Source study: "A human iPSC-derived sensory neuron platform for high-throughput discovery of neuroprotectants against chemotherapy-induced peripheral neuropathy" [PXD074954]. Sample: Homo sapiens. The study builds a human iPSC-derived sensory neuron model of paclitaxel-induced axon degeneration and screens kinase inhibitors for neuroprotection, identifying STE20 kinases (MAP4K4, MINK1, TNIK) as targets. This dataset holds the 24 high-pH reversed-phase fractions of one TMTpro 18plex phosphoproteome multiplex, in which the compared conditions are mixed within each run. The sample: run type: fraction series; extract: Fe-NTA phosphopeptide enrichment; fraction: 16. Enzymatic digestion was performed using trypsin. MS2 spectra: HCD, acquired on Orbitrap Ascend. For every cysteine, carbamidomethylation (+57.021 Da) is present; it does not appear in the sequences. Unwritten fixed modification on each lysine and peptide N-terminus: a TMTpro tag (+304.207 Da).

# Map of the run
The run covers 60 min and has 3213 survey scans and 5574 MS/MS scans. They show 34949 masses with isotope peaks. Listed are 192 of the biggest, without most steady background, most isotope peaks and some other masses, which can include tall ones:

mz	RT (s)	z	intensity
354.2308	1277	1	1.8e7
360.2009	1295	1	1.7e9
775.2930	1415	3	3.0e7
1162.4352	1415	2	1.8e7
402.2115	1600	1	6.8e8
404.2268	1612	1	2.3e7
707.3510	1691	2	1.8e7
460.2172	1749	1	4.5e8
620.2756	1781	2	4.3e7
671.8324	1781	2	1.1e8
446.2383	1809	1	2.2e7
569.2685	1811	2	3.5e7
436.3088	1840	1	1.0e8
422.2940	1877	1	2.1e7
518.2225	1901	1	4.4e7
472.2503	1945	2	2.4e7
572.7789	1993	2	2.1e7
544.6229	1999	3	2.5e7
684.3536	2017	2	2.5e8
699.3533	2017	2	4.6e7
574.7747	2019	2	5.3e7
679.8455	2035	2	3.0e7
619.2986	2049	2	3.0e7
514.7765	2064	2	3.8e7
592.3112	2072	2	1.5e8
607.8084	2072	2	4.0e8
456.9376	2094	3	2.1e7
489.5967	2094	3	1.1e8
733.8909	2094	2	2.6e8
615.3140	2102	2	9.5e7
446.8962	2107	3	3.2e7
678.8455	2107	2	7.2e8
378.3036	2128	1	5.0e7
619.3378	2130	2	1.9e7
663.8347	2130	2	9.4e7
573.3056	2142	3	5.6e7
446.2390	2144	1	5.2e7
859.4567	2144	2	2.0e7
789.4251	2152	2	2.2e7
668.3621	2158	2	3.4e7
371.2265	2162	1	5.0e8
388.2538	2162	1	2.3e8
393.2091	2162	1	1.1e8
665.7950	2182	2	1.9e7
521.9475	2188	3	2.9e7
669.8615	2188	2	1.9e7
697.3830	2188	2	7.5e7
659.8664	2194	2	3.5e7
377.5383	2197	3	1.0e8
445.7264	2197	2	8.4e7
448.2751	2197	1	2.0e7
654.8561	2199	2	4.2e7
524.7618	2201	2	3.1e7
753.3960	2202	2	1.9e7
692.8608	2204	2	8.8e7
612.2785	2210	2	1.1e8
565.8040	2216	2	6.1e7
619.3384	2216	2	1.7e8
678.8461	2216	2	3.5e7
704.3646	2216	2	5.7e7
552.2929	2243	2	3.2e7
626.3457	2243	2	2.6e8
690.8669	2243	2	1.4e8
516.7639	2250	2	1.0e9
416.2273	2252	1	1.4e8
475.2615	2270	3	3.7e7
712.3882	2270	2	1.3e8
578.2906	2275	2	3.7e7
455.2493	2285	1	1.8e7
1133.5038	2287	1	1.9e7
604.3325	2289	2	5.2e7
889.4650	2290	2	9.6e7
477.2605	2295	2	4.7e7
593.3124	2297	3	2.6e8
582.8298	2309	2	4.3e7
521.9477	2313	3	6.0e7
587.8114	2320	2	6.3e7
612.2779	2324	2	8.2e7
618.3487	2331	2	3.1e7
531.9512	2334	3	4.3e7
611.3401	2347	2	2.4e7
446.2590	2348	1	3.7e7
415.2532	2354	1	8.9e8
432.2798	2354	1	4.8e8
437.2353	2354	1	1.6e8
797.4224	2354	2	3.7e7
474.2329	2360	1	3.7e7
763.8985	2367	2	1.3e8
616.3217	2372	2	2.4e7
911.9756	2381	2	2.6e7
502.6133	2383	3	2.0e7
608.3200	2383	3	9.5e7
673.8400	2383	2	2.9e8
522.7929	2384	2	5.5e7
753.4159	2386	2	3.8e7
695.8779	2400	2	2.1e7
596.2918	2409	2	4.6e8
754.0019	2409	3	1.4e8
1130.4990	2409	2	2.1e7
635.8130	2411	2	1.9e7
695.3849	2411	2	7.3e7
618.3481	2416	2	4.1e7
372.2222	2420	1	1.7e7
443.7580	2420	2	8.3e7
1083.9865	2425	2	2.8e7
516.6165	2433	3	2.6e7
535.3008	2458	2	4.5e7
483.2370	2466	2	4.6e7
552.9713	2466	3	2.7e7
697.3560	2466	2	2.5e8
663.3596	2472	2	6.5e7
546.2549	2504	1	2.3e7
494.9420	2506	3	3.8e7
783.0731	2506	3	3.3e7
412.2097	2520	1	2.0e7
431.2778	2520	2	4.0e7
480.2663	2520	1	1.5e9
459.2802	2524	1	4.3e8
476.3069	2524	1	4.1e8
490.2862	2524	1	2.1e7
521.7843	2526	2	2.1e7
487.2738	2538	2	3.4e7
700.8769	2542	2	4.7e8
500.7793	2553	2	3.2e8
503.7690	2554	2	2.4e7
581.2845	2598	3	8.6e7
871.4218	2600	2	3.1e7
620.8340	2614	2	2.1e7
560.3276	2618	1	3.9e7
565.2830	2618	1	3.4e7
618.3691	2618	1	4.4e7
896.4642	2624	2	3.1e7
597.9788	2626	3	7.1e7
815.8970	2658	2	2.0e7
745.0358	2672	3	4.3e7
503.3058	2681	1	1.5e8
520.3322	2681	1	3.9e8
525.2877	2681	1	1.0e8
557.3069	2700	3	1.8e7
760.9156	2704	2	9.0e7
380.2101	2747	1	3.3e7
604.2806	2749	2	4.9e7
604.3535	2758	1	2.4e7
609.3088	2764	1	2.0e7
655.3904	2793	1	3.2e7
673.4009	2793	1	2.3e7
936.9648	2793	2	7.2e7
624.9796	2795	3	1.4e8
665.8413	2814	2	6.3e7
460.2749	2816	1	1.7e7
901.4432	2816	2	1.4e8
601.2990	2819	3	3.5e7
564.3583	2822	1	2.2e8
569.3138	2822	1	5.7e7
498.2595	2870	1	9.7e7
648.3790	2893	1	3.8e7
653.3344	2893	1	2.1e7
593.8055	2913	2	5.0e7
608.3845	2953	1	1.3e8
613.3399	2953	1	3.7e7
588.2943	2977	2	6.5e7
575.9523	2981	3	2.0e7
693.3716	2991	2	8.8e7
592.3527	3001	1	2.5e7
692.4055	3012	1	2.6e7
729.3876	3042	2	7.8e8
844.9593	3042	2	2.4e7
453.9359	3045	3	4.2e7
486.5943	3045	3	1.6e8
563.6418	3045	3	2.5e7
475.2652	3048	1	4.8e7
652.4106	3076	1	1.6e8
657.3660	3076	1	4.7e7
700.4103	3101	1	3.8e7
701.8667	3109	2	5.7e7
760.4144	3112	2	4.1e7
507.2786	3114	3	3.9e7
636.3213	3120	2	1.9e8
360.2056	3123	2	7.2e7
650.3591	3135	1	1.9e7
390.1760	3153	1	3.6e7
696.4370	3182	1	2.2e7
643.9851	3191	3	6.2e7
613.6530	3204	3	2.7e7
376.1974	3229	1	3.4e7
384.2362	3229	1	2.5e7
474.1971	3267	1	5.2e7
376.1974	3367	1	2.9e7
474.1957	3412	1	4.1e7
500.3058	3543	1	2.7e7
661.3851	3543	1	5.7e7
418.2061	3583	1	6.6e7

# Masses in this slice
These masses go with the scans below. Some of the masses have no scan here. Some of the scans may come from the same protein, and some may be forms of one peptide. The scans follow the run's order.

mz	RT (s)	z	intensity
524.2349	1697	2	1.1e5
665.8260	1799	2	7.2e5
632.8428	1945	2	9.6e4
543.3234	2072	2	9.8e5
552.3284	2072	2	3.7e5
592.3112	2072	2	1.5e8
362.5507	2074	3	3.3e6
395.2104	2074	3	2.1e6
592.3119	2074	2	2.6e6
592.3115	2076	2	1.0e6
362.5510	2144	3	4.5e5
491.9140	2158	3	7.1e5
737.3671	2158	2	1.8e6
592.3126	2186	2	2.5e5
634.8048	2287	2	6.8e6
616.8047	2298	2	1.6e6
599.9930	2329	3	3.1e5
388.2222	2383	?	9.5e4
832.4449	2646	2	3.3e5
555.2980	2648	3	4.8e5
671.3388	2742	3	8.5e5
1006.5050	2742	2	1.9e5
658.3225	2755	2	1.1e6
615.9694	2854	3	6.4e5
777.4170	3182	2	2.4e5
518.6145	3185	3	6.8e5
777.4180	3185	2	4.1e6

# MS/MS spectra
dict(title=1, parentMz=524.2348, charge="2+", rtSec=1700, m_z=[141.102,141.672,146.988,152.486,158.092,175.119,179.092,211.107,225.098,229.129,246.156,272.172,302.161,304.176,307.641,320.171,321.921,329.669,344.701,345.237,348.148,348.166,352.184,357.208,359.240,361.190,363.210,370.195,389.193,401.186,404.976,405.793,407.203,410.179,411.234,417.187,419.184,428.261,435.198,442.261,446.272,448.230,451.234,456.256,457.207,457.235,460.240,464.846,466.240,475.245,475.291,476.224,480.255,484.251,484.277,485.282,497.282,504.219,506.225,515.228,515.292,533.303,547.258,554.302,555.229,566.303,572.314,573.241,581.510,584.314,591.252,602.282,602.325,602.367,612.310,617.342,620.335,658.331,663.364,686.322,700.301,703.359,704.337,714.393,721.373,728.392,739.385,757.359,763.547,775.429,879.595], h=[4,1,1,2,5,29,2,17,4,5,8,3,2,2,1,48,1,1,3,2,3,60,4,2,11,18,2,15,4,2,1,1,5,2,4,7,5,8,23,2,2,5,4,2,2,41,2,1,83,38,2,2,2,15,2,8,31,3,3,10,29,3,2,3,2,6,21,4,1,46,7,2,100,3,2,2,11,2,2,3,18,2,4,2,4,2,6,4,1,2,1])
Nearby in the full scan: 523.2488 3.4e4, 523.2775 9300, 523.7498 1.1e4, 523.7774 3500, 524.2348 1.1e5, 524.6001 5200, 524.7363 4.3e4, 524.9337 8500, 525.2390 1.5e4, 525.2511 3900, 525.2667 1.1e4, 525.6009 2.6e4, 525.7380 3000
Top hit: not identified

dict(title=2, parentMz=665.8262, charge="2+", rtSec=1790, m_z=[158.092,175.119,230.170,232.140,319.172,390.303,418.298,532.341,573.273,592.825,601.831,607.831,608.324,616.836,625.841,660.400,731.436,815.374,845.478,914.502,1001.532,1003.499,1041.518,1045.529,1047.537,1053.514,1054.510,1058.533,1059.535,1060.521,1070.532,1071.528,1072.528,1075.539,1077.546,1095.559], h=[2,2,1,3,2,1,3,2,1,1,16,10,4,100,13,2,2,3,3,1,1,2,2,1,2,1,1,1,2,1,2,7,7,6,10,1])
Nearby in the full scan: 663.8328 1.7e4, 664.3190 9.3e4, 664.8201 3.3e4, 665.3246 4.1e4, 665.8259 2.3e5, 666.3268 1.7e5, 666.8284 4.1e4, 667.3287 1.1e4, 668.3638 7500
Top hit: LNQANS[Phospho]SGR, 0.95
From: Centrosomal protein of 41 kDa (CEP41, Q9BYV8)
Interpreted peaks: 158.092 [y1-NH3], 175.119 [y1], 232.140 [y2], 319.172 [y3], 390.303 [a1], 418.298 [b1], 532.341 [b2], 573.273 [y6-H3PO4], 616.836 [parent-H3PO4 2+], 660.400 [b3], 731.436 [b4], 815.374 [y8-H3PO4], 845.478 [b5], 914.502 [b6-H3PO4], 1001.532 [b7-H3PO4]

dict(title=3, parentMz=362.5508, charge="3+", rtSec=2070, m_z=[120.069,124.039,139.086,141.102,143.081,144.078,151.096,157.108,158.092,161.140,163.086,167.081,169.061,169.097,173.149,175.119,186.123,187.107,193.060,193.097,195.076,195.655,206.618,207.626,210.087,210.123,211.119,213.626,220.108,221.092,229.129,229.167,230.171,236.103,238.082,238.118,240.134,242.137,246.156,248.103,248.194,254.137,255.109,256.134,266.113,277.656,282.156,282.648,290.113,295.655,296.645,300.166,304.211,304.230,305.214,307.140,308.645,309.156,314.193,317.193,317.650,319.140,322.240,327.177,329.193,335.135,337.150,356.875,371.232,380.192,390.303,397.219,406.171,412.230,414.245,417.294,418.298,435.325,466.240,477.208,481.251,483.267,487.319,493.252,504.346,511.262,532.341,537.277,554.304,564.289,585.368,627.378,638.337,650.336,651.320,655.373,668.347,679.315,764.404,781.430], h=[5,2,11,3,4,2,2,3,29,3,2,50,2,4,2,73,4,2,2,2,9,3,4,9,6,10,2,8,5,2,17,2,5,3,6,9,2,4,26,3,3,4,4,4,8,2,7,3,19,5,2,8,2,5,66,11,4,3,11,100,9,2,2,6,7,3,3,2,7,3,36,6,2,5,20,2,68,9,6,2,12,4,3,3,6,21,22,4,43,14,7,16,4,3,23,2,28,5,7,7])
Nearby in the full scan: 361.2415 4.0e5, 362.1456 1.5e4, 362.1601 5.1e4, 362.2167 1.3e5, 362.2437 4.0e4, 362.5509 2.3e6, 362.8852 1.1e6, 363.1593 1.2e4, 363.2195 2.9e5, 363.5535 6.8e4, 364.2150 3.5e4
Top hit: LNAS[Dehydrated]PAAR, 0.90
From: Transcription factor 20 (TCF20, Q9UGU0)
Interpreted peaks: 139.086 [int S[Dehydrated]P-CO], 141.102 [int PA-CO], 143.081 [int AA], 157.108 [y1-H2O], 158.092 [y1-NH3], 167.081 [int S[Dehydrated]P], 169.097 [int PA], 175.119 [y1], 207.626 [y4 2+], 220.108 [int AS[Dehydrated]P-H2O], 229.129 [y2-NH3], 238.118 [int AS[Dehydrated]P], 240.134 [int PAA], 242.137 [y5 2+], 246.156 [y2], 255.109 [int NAS[Dehydrated]], 277.656 [y6 2+], 300.166 [y3-NH3], 305.214 [intact tag], 309.156 [int AS[Dehydrated]PA], 317.193 [y3], 356.875 [parent-NH3 3+], 390.303 [a1], 397.219 [y4-NH3], 414.245 [y4], 418.298 [b1], 466.240 [y5-NH3], 483.267 [y5], 504.346 [a2], 532.341 [b2], 537.277 [y6-NH3], 554.304 [y6], 585.368 [b3-H2O], 650.336 [y7-H2O], 651.320 [y7-NH3], 655.373 [b4-NH3], 668.347 [y7]

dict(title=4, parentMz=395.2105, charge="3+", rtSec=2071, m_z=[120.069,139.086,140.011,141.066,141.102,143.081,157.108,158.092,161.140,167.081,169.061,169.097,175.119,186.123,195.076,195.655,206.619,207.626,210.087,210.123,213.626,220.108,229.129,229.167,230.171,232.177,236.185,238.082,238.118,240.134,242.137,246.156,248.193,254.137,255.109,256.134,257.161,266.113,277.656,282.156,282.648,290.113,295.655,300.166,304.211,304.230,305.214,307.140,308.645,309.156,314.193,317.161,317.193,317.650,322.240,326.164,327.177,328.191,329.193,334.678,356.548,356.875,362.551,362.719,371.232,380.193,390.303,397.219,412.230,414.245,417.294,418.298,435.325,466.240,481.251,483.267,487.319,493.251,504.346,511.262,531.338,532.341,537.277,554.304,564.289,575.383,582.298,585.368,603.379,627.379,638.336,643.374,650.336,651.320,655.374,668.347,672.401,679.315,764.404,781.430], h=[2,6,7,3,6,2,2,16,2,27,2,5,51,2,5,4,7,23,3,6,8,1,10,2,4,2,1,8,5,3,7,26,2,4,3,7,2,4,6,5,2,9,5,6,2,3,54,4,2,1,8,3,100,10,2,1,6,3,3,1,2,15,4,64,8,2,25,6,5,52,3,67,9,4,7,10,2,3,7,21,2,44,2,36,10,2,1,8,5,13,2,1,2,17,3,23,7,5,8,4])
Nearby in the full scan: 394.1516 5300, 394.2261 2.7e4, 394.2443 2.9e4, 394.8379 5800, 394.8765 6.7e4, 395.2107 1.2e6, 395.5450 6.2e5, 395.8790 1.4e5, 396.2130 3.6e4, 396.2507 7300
Compared with scan 3, the neutral mass is about 97.98 Da heavier. Shared peaks include that scan's b1, b2, y1, y2, y3, y4 and y4 2+.
Top hit: LNAS[Phospho]PAAR, 0.99
From: Transcription factor 20 (TCF20, Q9UGU0)
Interpreted peaks: 141.102 [int PA-CO], 143.081 [int AA], 157.108 [y1-H2O], 158.092 [y1-NH3], 169.097 [int PA], 175.119 [y1], 207.626 [y4 2+], 229.129 [y2-NH3], 240.134 [int PAA], 242.137 [y5-H3PO4 2+], 246.156 [y2], 277.656 [y6-H3PO4 2+], 300.166 [y3-NH3], 305.214 [intact tag], 317.193 [y3], 334.678 [y7-H3PO4 2+], 362.551 [parent-H3PO4 3+], 390.303 [a1], 397.219 [y4-NH3], 414.245 [y4], 418.298 [b1], 483.267 [y5-H3PO4], 504.346 [a2], 532.341 [b2], 554.304 [y6-H3PO4], 575.383 [a3], 585.368 [b3-H2O], 603.379 [b3], 668.347 [y7-H3PO4], 672.401 [b4-H3PO4]

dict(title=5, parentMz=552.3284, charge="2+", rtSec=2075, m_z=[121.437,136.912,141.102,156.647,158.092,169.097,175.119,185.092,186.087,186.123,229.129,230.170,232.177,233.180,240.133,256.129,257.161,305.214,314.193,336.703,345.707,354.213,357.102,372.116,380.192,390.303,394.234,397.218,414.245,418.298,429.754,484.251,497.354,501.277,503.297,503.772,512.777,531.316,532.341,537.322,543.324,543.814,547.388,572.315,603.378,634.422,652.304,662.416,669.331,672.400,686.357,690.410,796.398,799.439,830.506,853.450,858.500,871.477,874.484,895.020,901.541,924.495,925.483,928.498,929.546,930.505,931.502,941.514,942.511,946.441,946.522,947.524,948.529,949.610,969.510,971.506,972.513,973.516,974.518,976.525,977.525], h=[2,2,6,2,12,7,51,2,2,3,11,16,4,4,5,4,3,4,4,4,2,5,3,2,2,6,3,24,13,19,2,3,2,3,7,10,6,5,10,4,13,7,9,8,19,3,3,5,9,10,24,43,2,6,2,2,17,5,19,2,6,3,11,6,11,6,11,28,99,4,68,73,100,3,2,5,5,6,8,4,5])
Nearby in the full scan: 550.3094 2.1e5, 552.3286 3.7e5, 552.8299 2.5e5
Relative to scan 3, this peptide measures about 18.01 Da heavier. Recurring here: that scan's b1, b2, y1 and y4. Moved by the same mass: scan 3's y5 to 501.277, y6 to 572.315, y7 to 686.357.
Top hit: LNASPAAR, 0.99
From: Transcription factor 20 (TCF20, Q9UGU0)
Interpreted peaks: 158.092 [y1-NH3], 175.119 [y1], 229.129 [y2-NH3], 240.133 [int PAA], 256.129 [int ASP], 305.214 [intact tag], 390.303 [a1], 397.218 [y4-NH3], 414.245 [y4], 418.298 [b1], 484.251 [y5-NH3], 501.277 [y5], 532.341 [b2], 543.324 [parent-H2O 2+], 543.814 [parent-NH3 2+], 572.315 [y6], 603.378 [b3], 662.416 [a4], 669.331 [y7-NH3], 672.400 [b4-H2O], 686.357 [y7], 690.410 [b4], 830.506 [a6], 858.500 [b6]

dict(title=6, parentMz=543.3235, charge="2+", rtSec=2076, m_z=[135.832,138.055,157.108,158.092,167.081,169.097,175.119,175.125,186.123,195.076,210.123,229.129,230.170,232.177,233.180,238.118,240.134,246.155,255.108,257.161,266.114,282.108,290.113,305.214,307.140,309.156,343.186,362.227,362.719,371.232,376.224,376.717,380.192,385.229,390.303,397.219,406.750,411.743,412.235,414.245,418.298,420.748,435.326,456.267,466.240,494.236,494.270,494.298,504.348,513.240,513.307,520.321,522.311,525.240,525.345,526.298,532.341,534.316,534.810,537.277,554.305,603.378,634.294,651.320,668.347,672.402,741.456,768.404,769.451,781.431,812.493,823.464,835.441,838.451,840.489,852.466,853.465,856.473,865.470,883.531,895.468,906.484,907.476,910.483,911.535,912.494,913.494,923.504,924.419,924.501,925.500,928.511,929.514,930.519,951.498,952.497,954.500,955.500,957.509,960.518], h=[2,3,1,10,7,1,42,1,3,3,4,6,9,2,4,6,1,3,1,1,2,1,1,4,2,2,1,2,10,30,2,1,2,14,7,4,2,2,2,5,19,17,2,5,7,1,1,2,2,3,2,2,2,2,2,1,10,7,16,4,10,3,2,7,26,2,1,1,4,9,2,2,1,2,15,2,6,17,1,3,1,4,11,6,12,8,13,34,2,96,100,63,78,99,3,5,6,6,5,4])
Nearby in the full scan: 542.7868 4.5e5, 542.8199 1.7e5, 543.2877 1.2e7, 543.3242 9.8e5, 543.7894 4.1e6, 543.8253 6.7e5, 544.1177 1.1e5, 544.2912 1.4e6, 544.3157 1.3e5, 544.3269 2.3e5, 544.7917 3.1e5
Same neutral mass as scan 3, at another charge and at about the same time. Recurring here: scan 3's b1, b2, y1, y2, y4, y6 and y7.
Top hit: LNAS[Dehydrated]PAAR, 0.90
From: Transcription factor 20 (TCF20, Q9UGU0)
Interpreted peaks: 157.108 [y1-H2O], 158.092 [y1-NH3], 175.119 [y1], 229.129 [y2-NH3], 238.118 [int AS[Dehydrated]P], 240.134 [int PAA], 246.155 [y2], 255.108 [int NAS[Dehydrated]], 305.214 [intact tag], 309.156 [int AS[Dehydrated]PA], 390.303 [a1], 397.219 [y4-NH3], 414.245 [y4], 418.298 [b1], 466.240 [y5-NH3], 504.348 [a2], 532.341 [b2], 534.316 [parent-H2O 2+], 534.810 [parent-NH3 2+], 537.277 [y6-NH3], 554.305 [y6], 603.378 [b3], 651.320 [y7-NH3], 668.347 [y7], 672.402 [b4], 741.456 [a5], 769.451 [b5], 812.493 [a6], 823.464 [b6-NH3], 840.489 [b6]

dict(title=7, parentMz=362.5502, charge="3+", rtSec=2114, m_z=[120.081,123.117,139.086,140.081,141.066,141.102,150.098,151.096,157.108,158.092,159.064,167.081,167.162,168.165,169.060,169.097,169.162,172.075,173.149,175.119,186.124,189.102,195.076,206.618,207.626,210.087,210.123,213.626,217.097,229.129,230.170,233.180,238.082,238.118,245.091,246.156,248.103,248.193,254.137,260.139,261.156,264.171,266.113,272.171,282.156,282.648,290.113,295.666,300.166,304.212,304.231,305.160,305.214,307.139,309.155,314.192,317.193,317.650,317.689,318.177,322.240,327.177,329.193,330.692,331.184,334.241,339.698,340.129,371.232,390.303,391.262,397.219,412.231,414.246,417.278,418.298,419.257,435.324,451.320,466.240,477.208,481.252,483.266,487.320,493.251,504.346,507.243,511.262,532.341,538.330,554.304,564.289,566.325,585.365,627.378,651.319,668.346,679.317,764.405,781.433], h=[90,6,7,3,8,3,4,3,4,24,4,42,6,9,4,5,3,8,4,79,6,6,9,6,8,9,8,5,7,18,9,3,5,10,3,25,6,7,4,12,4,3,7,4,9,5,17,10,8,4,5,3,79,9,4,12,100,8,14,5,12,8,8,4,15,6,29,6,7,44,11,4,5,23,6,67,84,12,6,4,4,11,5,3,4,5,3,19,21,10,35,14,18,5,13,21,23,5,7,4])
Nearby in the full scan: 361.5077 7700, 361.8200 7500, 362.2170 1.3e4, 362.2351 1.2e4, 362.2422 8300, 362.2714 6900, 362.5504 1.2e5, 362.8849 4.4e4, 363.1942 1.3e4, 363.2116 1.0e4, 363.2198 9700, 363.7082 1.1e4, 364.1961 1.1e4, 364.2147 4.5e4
The same precursor as scan 3. The peaks in common include scan 3's y1, y2, y3, y4, y4 2+, y5, y6 and y7.
Top hit: LNAS[Dehydrated]PAAR, 0.90
From: Transcription factor 20 (TCF20, Q9UGU0)
Interpreted peaks: 157.108 [y1-H2O], 158.092 [y1-NH3], 175.119 [y1], 207.626 [y4 2+], 229.129 [y2-NH3], 238.118 [int AS[Dehydrated]P], 246.156 [y2], 300.166 [y3-NH3], 305.214 [intact tag], 309.155 [int AS[Dehydrated]PA], 317.193 [y3], 390.303 [a1], 397.219 [y4-NH3], 414.246 [y4], 418.298 [b1], 466.240 [y5-NH3], 483.266 [y5], 504.346 [a2], 532.341 [b2], 554.304 [y6], 585.365 [b3-H2O], 651.319 [y7-NH3], 668.346 [y7]

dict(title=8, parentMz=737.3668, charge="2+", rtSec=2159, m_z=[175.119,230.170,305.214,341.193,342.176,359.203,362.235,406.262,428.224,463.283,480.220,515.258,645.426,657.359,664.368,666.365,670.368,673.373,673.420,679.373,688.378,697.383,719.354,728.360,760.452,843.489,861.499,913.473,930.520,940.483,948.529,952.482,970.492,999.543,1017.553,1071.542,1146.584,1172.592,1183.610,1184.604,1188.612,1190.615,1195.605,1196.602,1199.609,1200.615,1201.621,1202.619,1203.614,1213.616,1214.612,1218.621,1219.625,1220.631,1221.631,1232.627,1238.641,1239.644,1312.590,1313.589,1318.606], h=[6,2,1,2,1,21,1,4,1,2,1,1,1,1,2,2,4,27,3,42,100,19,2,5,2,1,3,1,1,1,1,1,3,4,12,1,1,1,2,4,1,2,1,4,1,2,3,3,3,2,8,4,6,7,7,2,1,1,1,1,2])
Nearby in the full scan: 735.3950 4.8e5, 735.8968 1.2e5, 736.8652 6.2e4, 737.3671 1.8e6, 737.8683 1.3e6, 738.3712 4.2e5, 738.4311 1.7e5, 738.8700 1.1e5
Top hit: TGPLSTSS[Phospho]PSR, 0.99
From: Structure-specific endonuclease subunit SLX4 (SLX4, Q8IY92)
Interpreted peaks: 175.119 [y1], 305.214 [intact tag], 341.193 [y3-H2O], 342.176 [y3-NH3], 359.203 [y3], 406.262 [b1], 428.224 [y4-H3PO4], 463.283 [b2], 515.258 [y5-H3PO4], 645.426 [a4], 673.420 [b4], 688.378 [parent-H3PO4 2+], 728.360 [parent-H2O 2+], 760.452 [b5], 843.489 [b6-H2O], 861.499 [b6], 913.473 [y9-H3PO4], 930.520 [b7-H2O], 948.529 [b7], 970.492 [y10-H3PO4], 1017.553 [b8-H3PO4]

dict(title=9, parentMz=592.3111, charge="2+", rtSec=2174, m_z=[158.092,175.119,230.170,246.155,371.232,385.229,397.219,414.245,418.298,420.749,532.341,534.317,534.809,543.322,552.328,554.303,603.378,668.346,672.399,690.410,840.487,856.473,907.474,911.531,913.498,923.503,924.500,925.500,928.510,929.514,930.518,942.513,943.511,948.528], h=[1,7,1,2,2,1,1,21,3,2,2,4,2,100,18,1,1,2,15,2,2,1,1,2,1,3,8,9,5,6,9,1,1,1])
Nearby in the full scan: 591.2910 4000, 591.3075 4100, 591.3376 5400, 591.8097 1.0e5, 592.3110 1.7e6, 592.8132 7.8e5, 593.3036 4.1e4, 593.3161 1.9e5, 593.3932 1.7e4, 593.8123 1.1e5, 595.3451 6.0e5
Same neutral mass as scan 4, in a different charge state, but 2 min later. Shared peaks include that scan's b1, b2, b3, y1, y2 and y4.
Top hit: LNAS[Phospho]PAAR, 0.99
From: Transcription factor 20 (TCF20, Q9UGU0)
Interpreted peaks: 158.092 [y1-NH3], 175.119 [y1], 246.155 [y2], 397.219 [y4-NH3], 414.245 [y4], 418.298 [b1], 532.341 [b2], 543.322 [parent-H3PO4 2+], 554.303 [y6-H3PO4], 603.378 [b3], 668.346 [y7-H3PO4], 672.399 [b4-H3PO4], 840.487 [b6-H3PO4], 911.531 [b7-H3PO4]

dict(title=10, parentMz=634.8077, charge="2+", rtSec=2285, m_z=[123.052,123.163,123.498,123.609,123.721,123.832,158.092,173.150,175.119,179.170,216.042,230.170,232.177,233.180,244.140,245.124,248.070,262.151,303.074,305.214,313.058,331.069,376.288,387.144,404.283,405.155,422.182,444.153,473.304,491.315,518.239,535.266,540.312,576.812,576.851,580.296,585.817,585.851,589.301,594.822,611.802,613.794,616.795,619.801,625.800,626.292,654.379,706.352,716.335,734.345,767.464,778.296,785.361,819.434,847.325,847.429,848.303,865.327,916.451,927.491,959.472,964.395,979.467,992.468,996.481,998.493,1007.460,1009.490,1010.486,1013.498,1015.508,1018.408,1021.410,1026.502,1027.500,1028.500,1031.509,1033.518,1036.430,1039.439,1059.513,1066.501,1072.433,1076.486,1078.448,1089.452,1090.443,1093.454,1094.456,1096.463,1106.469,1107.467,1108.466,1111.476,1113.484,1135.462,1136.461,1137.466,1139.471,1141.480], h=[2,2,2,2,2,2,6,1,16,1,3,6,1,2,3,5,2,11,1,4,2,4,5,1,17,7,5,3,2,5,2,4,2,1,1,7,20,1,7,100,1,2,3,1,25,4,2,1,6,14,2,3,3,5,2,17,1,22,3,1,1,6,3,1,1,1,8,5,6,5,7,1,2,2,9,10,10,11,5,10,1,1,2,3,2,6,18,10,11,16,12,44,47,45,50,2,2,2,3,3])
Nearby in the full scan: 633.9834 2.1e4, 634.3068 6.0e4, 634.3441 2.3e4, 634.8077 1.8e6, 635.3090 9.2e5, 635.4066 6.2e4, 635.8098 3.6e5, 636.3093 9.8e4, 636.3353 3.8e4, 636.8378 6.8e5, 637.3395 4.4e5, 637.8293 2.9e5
Top hit: VSY[Phospho]ICSR, 0.99
From: Glycogen synthase kinase-3 beta (GSK3B, P49841) (or a close relative)
Interpreted peaks: 158.092 [y1-NH3], 175.119 [y1], 216.042 [immonium Y(ph)], 244.140 [y2-H2O], 245.124 [y2-NH3], 262.151 [y2], 305.214 [intact tag], 376.288 [a1], 404.283 [b1], 405.155 [y3-NH3], 422.182 [y3], 444.153 [int SY[Phospho]I], 473.304 [b2-H2O], 491.315 [b2], 518.239 [y4-NH3], 535.266 [y4], 585.817 [parent-H3PO4 2+], 625.800 [parent-H2O 2+], 626.292 [parent-NH3 2+], 706.352 [a3], 716.335 [b3-H2O], 734.345 [b3], 778.296 [y5], 819.434 [a4], 847.429 [b4], 848.303 [y6-NH3], 865.327 [y6], 979.467 [a5], 1007.460 [b5], 1076.486 [b6-H2O]

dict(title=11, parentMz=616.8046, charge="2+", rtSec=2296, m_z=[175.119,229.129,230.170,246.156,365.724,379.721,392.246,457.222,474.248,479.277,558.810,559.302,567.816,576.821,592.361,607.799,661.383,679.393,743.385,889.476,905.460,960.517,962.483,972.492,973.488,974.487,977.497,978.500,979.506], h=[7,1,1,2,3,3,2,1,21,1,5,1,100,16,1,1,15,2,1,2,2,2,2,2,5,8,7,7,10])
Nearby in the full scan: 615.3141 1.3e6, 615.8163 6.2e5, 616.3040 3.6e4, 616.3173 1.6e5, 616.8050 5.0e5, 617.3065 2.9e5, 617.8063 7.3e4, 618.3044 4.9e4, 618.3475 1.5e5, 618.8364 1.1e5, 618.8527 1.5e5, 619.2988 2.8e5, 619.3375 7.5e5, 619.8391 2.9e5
Top hit: SSLS[Phospho]PMAR, 0.99
From: Uncharacterized protein C1orf198 (C1orf198, Q9H425)
Interpreted peaks: 175.119 [y1], 229.129 [y2-NH3], 246.156 [y2], 392.246 [b1], 457.222 [y4-NH3], 474.248 [y4], 479.277 [b2], 567.816 [parent-H3PO4 2+], 592.361 [b3], 607.799 [parent-H2O 2+], 661.383 [b4-H3PO4], 743.385 [y7-H3PO4], 889.476 [b6-H3PO4], 960.517 [b7-H3PO4]

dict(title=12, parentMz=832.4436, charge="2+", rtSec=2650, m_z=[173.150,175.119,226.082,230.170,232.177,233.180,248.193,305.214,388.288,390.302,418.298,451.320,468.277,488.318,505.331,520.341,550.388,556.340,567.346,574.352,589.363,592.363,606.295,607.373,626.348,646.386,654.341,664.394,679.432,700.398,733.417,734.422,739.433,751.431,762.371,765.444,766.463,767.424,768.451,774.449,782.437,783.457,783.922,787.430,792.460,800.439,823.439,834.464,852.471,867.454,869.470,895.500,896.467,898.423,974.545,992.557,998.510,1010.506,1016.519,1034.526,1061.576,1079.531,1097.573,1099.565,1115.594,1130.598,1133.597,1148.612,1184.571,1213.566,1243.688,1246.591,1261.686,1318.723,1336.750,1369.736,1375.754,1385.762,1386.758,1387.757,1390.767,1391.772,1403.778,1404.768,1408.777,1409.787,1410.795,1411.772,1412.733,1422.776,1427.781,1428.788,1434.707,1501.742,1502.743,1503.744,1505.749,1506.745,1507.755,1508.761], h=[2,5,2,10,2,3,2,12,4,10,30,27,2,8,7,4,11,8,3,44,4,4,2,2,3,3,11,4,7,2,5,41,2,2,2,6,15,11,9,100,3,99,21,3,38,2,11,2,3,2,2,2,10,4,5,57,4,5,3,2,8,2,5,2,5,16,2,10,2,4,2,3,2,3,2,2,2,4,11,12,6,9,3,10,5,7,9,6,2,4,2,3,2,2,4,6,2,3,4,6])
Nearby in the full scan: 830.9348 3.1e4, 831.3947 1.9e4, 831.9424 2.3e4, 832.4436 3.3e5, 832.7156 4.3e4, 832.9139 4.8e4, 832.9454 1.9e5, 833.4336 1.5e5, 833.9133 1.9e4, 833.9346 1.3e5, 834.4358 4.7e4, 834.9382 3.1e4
Top hit: LSS[Phospho]PESEVK, 0.99
From: BAH and coiled-coil domain-containing protein 1 (BAHCC1, Q9P281)
Interpreted peaks: 305.214 [intact tag], 390.302 [a1], 418.298 [b1], 451.320 [y1], 505.331 [b2], 550.388 [y2], 574.352 [b3-H3PO4], 679.432 [y3], 766.463 [y4], 783.457 [parent-H3PO4 2+], 800.439 [b5-H3PO4], 823.439 [parent-H2O 2+], 895.500 [y5], 898.423 [b5], 974.545 [y6-H2O], 992.557 [y6], 1016.519 [b7-H3PO4], 1061.576 [y7-H3PO4], 1115.594 [b8-H3PO4], 1148.612 [y8-H3PO4], 1213.566 [b8], 1246.591 [y8]

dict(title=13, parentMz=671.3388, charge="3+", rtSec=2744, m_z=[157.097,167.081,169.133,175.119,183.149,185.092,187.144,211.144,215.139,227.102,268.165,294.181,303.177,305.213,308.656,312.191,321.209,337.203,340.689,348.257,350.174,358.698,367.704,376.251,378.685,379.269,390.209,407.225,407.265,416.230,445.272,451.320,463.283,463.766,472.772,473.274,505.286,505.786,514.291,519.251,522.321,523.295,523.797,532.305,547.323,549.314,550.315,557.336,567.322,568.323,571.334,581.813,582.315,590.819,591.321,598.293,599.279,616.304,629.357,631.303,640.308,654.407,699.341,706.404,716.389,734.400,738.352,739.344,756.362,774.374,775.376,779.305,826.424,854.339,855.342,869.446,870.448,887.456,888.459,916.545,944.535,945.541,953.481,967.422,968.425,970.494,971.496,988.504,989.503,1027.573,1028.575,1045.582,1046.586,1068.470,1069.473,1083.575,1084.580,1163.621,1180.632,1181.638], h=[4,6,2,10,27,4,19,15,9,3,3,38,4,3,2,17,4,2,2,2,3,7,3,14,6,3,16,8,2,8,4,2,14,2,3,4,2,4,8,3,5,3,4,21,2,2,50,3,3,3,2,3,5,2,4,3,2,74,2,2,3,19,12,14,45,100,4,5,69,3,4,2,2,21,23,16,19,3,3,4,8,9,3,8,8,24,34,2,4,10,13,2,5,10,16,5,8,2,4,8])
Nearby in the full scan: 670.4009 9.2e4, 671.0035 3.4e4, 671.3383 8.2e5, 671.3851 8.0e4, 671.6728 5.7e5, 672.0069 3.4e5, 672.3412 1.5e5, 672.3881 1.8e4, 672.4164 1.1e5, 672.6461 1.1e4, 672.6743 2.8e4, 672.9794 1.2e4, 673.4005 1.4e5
Top hit: ASSPSPLTIGT[Phospho]PESQR, 0.99
From: mRNA-decapping enzyme 1A (DCP1A, Q9NPI6)
Interpreted peaks: 157.097 [int SP-CO], 167.081 [int SP-H2O], 175.119 [y1], 183.149 [int PL-CO], 185.092 [int SP], 187.144 [int LT-CO], 211.144 [int PL], 215.139 [int LT], 227.102 [int PE], 294.181 [int PLT-H2O], 303.177 [y2], 305.213 [intact tag], 308.656 [y5 2+], 312.191 [int PLT], 348.257 [a1], 350.174 [y6-H3PO4 2+], 376.251 [b1], 378.685 [y7-H3PO4 2+], 390.209 [y3], 445.272 [b2-H2O], 463.283 [b2], 519.251 [y4], 522.321 [a3], 532.305 [b3-H2O], 550.315 [b3], 590.819 [y11-H3PO4 2+], 598.293 [y5-H2O], 599.279 [y5-NH3], 616.304 [y5], 629.357 [b4-H2O], 699.341 [y6-H3PO4], 706.404 [a5], 716.389 [b5-H2O], 734.400 [b5], 756.362 [y7-H3PO4], 779.305 [y6-H2O], 854.339 [y7], 855.342 [y7 M+1], 869.446 [y8-H3PO4], 916.545 [a7], 944.535 [b7], 945.541 [b7 M+1], 967.422 [y8], 968.425 [y8 M+1], 970.494 [y9-H3PO4], 1027.573 [b8-H2O], 1045.582 [b8], 1068.470 [y9], 1083.575 [y10-H3PO4], 1180.632 [y11-H3PO4]

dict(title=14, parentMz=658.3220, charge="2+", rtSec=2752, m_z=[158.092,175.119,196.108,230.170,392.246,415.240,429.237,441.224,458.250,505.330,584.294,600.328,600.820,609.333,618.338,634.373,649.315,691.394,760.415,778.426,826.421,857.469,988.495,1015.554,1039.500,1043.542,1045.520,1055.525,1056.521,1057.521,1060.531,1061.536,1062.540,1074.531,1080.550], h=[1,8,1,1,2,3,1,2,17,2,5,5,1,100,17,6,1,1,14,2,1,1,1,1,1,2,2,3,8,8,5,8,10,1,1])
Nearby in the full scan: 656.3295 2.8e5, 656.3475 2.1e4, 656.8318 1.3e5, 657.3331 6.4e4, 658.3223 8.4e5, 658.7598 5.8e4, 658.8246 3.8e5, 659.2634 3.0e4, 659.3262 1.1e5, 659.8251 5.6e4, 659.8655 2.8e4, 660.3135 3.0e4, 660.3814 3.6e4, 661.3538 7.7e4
Top hit: SLEGS[Phospho]PWR, 0.99
From: Isoform 2 of Uncharacterized protein ZSWIM9 (ZSWIM9, Q86XI8-2)
Interpreted peaks: 158.092 [y1-NH3], 175.119 [y1], 392.246 [b1], 441.224 [y3-NH3], 458.250 [y3], 505.330 [b2], 584.294 [y5-H3PO4], 609.333 [parent-H3PO4 2+], 634.373 [b3], 649.315 [parent-H2O 2+], 691.394 [b4], 760.415 [b5-H3PO4], 826.421 [y7-H3PO4], 857.469 [b6-H3PO4], 1043.542 [b7-H3PO4]

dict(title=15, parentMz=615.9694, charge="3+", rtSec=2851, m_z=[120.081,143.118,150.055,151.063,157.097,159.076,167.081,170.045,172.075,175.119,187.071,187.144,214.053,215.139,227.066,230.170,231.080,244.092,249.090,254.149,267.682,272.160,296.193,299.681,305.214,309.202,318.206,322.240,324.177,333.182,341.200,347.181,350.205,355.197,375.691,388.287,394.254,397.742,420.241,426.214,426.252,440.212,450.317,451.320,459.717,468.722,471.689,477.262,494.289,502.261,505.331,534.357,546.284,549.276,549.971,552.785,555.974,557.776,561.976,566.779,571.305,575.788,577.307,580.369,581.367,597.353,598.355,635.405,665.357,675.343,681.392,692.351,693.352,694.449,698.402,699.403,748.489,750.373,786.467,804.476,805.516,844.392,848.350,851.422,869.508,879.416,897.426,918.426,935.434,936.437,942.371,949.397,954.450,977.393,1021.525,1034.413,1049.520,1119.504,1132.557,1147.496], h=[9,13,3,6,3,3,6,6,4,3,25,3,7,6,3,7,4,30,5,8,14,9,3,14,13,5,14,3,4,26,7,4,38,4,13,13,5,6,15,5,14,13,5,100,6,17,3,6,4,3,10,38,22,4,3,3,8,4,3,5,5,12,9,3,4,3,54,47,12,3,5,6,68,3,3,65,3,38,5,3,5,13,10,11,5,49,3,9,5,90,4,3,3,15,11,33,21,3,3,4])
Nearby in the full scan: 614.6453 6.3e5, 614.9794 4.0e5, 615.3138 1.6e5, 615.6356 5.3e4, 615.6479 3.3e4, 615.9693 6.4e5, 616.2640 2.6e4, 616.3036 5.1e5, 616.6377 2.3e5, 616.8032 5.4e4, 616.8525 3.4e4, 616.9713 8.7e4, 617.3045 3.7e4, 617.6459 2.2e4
Top hit: DGS[Phospho]FGEGLTM[Oxidation]K, 0.99
From: Tetratricopeptide repeat protein 7A (TTC7A, Q9ULT0)
Interpreted peaks: 120.081 [immonium F], 159.076 [int GE-CO], 187.071 [int GE], 187.144 [int LT-CO], 215.139 [int LT], 231.080 [int TM[Oxidation]-H2O], 244.092 [int GEG], 249.090 [int TM[Oxidation]], 254.149 [int GLT-H2O], 267.682 [y2-CH4SO 2+], 272.160 [int GLT], 299.681 [y2 2+], 305.214 [intact tag], 318.206 [y3-CH4SO 2+], 341.200 [y3-H2O 2+], 350.205 [y3 2+], 397.742 [y4-H2O 2+], 420.241 [b1], 426.252 [y5-H2O 2+], 451.320 [y1], 477.262 [b2], 534.357 [y2-CH4SO], 546.284 [b3-H3PO4], 598.355 [y2], 635.405 [y3-CH4SO], 681.392 [y3-H2O], 693.352 [b4-H3PO4], 699.403 [y3], 748.489 [y4-CH4SO], 750.373 [b5-H3PO4], 848.350 [b5], 869.508 [y5], 879.416 [b6-H3PO4], 936.437 [b7-H3PO4], 949.397 [a6], 977.393 [b6], 1034.413 [b7], 1049.520 [b8-H3PO4], 1119.504 [a8], 1147.496 [b8]

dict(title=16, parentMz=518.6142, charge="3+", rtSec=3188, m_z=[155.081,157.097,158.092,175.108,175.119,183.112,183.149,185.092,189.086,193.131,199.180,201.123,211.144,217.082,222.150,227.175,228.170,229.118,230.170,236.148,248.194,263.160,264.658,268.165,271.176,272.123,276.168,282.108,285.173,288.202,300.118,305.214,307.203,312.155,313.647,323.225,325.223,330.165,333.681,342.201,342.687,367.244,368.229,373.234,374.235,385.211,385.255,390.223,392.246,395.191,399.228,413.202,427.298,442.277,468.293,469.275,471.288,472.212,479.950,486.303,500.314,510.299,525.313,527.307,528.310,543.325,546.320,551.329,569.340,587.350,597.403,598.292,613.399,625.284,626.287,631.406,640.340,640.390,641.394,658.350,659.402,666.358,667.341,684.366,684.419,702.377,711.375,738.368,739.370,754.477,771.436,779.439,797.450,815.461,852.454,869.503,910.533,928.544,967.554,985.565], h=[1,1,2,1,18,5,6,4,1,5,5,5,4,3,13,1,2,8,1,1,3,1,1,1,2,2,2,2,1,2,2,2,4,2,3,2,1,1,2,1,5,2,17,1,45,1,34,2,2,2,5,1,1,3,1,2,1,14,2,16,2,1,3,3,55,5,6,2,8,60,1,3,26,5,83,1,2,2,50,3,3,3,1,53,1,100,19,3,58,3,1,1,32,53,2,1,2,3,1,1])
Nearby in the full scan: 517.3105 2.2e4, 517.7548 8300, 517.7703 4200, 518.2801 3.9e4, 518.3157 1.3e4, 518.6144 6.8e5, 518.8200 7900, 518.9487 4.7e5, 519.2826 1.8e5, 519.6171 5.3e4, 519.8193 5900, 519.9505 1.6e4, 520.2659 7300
Top hit: S[Phospho]PGLLDTTPIR, 0.99
From: Structure-specific endonuclease subunit SLX4 (SLX4, Q8IY92)
Interpreted peaks: 155.081 [int PG], 158.092 [y1-NH3], 175.119 [y1], 183.149 [int PI-CO], 189.086 [int DT-CO], 193.131 [y3 2+], 199.180 [int LL-CO], 201.123 [int LD-CO], 211.144 [int PI], 217.082 [int DT], 227.175 [int LL], 229.118 [int LD], 268.165 [int PGL], 271.176 [y2-NH3], 285.173 [y5-H2O 2+], 288.202 [y2], 305.214 [intact tag], 312.155 [int LDT-H2O], 330.165 [int LDT], 342.201 [int LLD], 342.687 [y6-H2O 2+], 367.244 [y3-H2O], 368.229 [y3-NH3], 385.255 [y3], 399.228 [y7-H2O 2+], 468.293 [y4-H2O], 469.275 [y4-NH3], 471.288 [b2-H3PO4], 472.212 [b1], 486.303 [y4], 528.310 [b3-H3PO4], 569.340 [y5-H2O], 587.350 [y5], 598.292 [a3], 626.287 [b3], 641.394 [b4-H3PO4], 684.366 [y6-H2O], 702.377 [y6], 711.375 [a4], 739.370 [b4], 754.477 [b5-H3PO4], 797.450 [y7-H2O], 815.461 [y7], 852.454 [b5], 869.503 [b6-H3PO4], 910.533 [y8-H2O], 928.544 [y8], 967.554 [y9-H2O], 985.565 [y9]

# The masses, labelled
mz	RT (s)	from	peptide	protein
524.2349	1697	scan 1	unassigned	-
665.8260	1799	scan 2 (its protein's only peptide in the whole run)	LNQANS[Phospho]SGR	CEP41 (rests on one peptide)
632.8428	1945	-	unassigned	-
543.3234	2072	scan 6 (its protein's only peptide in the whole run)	LNAS[Dehydrated]PAAR	TCF20 (rests on one peptide)
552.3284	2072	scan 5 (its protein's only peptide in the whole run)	LNASPAAR	TCF20 (rests on one peptide)
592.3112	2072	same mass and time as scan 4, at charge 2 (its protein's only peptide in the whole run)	LNAS[Phospho]PAAR	TCF20 (rests on one peptide)
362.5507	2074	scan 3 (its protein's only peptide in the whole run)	LNAS[Dehydrated]PAAR	TCF20 (rests on one peptide)
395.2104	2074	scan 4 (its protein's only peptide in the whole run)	LNAS[Phospho]PAAR	TCF20 (rests on one peptide)
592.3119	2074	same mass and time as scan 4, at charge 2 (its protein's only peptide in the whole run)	LNAS[Phospho]PAAR	TCF20 (rests on one peptide)
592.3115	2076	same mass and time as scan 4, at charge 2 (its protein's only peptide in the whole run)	LNAS[Phospho]PAAR	TCF20 (rests on one peptide)
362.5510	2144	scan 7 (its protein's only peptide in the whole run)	LNAS[Dehydrated]PAAR	TCF20 (rests on one peptide)
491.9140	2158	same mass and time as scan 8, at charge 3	TGPLSTSS[Phospho]PSR	SLX4
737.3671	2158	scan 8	TGPLSTSS[Phospho]PSR	SLX4
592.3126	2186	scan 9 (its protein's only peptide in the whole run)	LNAS[Phospho]PAAR	TCF20 (rests on one peptide)
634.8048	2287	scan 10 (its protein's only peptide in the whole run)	VSY[Phospho]ICSR	GSK3B (or a close relative) (rests on one peptide)
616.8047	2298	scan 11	SSLS[Phospho]PMAR	C1orf198
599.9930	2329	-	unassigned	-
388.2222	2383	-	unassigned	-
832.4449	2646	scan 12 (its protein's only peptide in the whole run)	LSS[Phospho]PESEVK	BAHCC1 (rests on one peptide)
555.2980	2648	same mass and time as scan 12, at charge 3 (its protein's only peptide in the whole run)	LSS[Phospho]PESEVK	BAHCC1 (rests on one peptide)
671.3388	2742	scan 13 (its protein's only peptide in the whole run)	ASSPSPLTIGT[Phospho]PESQR	DCP1A (rests on one peptide)
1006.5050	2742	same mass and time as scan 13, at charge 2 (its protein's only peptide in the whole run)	ASSPSPLTIGT[Phospho]PESQR	DCP1A (rests on one peptide)
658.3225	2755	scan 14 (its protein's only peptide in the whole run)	SLEGS[Phospho]PWR	ZSWIM9 (rests on one peptide)
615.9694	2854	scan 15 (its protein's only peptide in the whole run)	DGS[Phospho]FGEGLTM[Oxidation]K	TTC7A (rests on one peptide)
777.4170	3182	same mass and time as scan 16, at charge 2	S[Phospho]PGLLDTTPIR	SLX4
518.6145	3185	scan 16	S[Phospho]PGLLDTTPIR	SLX4
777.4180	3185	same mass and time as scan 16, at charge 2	S[Phospho]PGLLDTTPIR	SLX4

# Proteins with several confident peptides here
- Scans 8 and 16: 2 peptides of Structure-specific endonuclease subunit SLX4 (SLX4, Q8IY92). These scans cover residues 1446-1456 and 1469-1479 of its 1834 residues.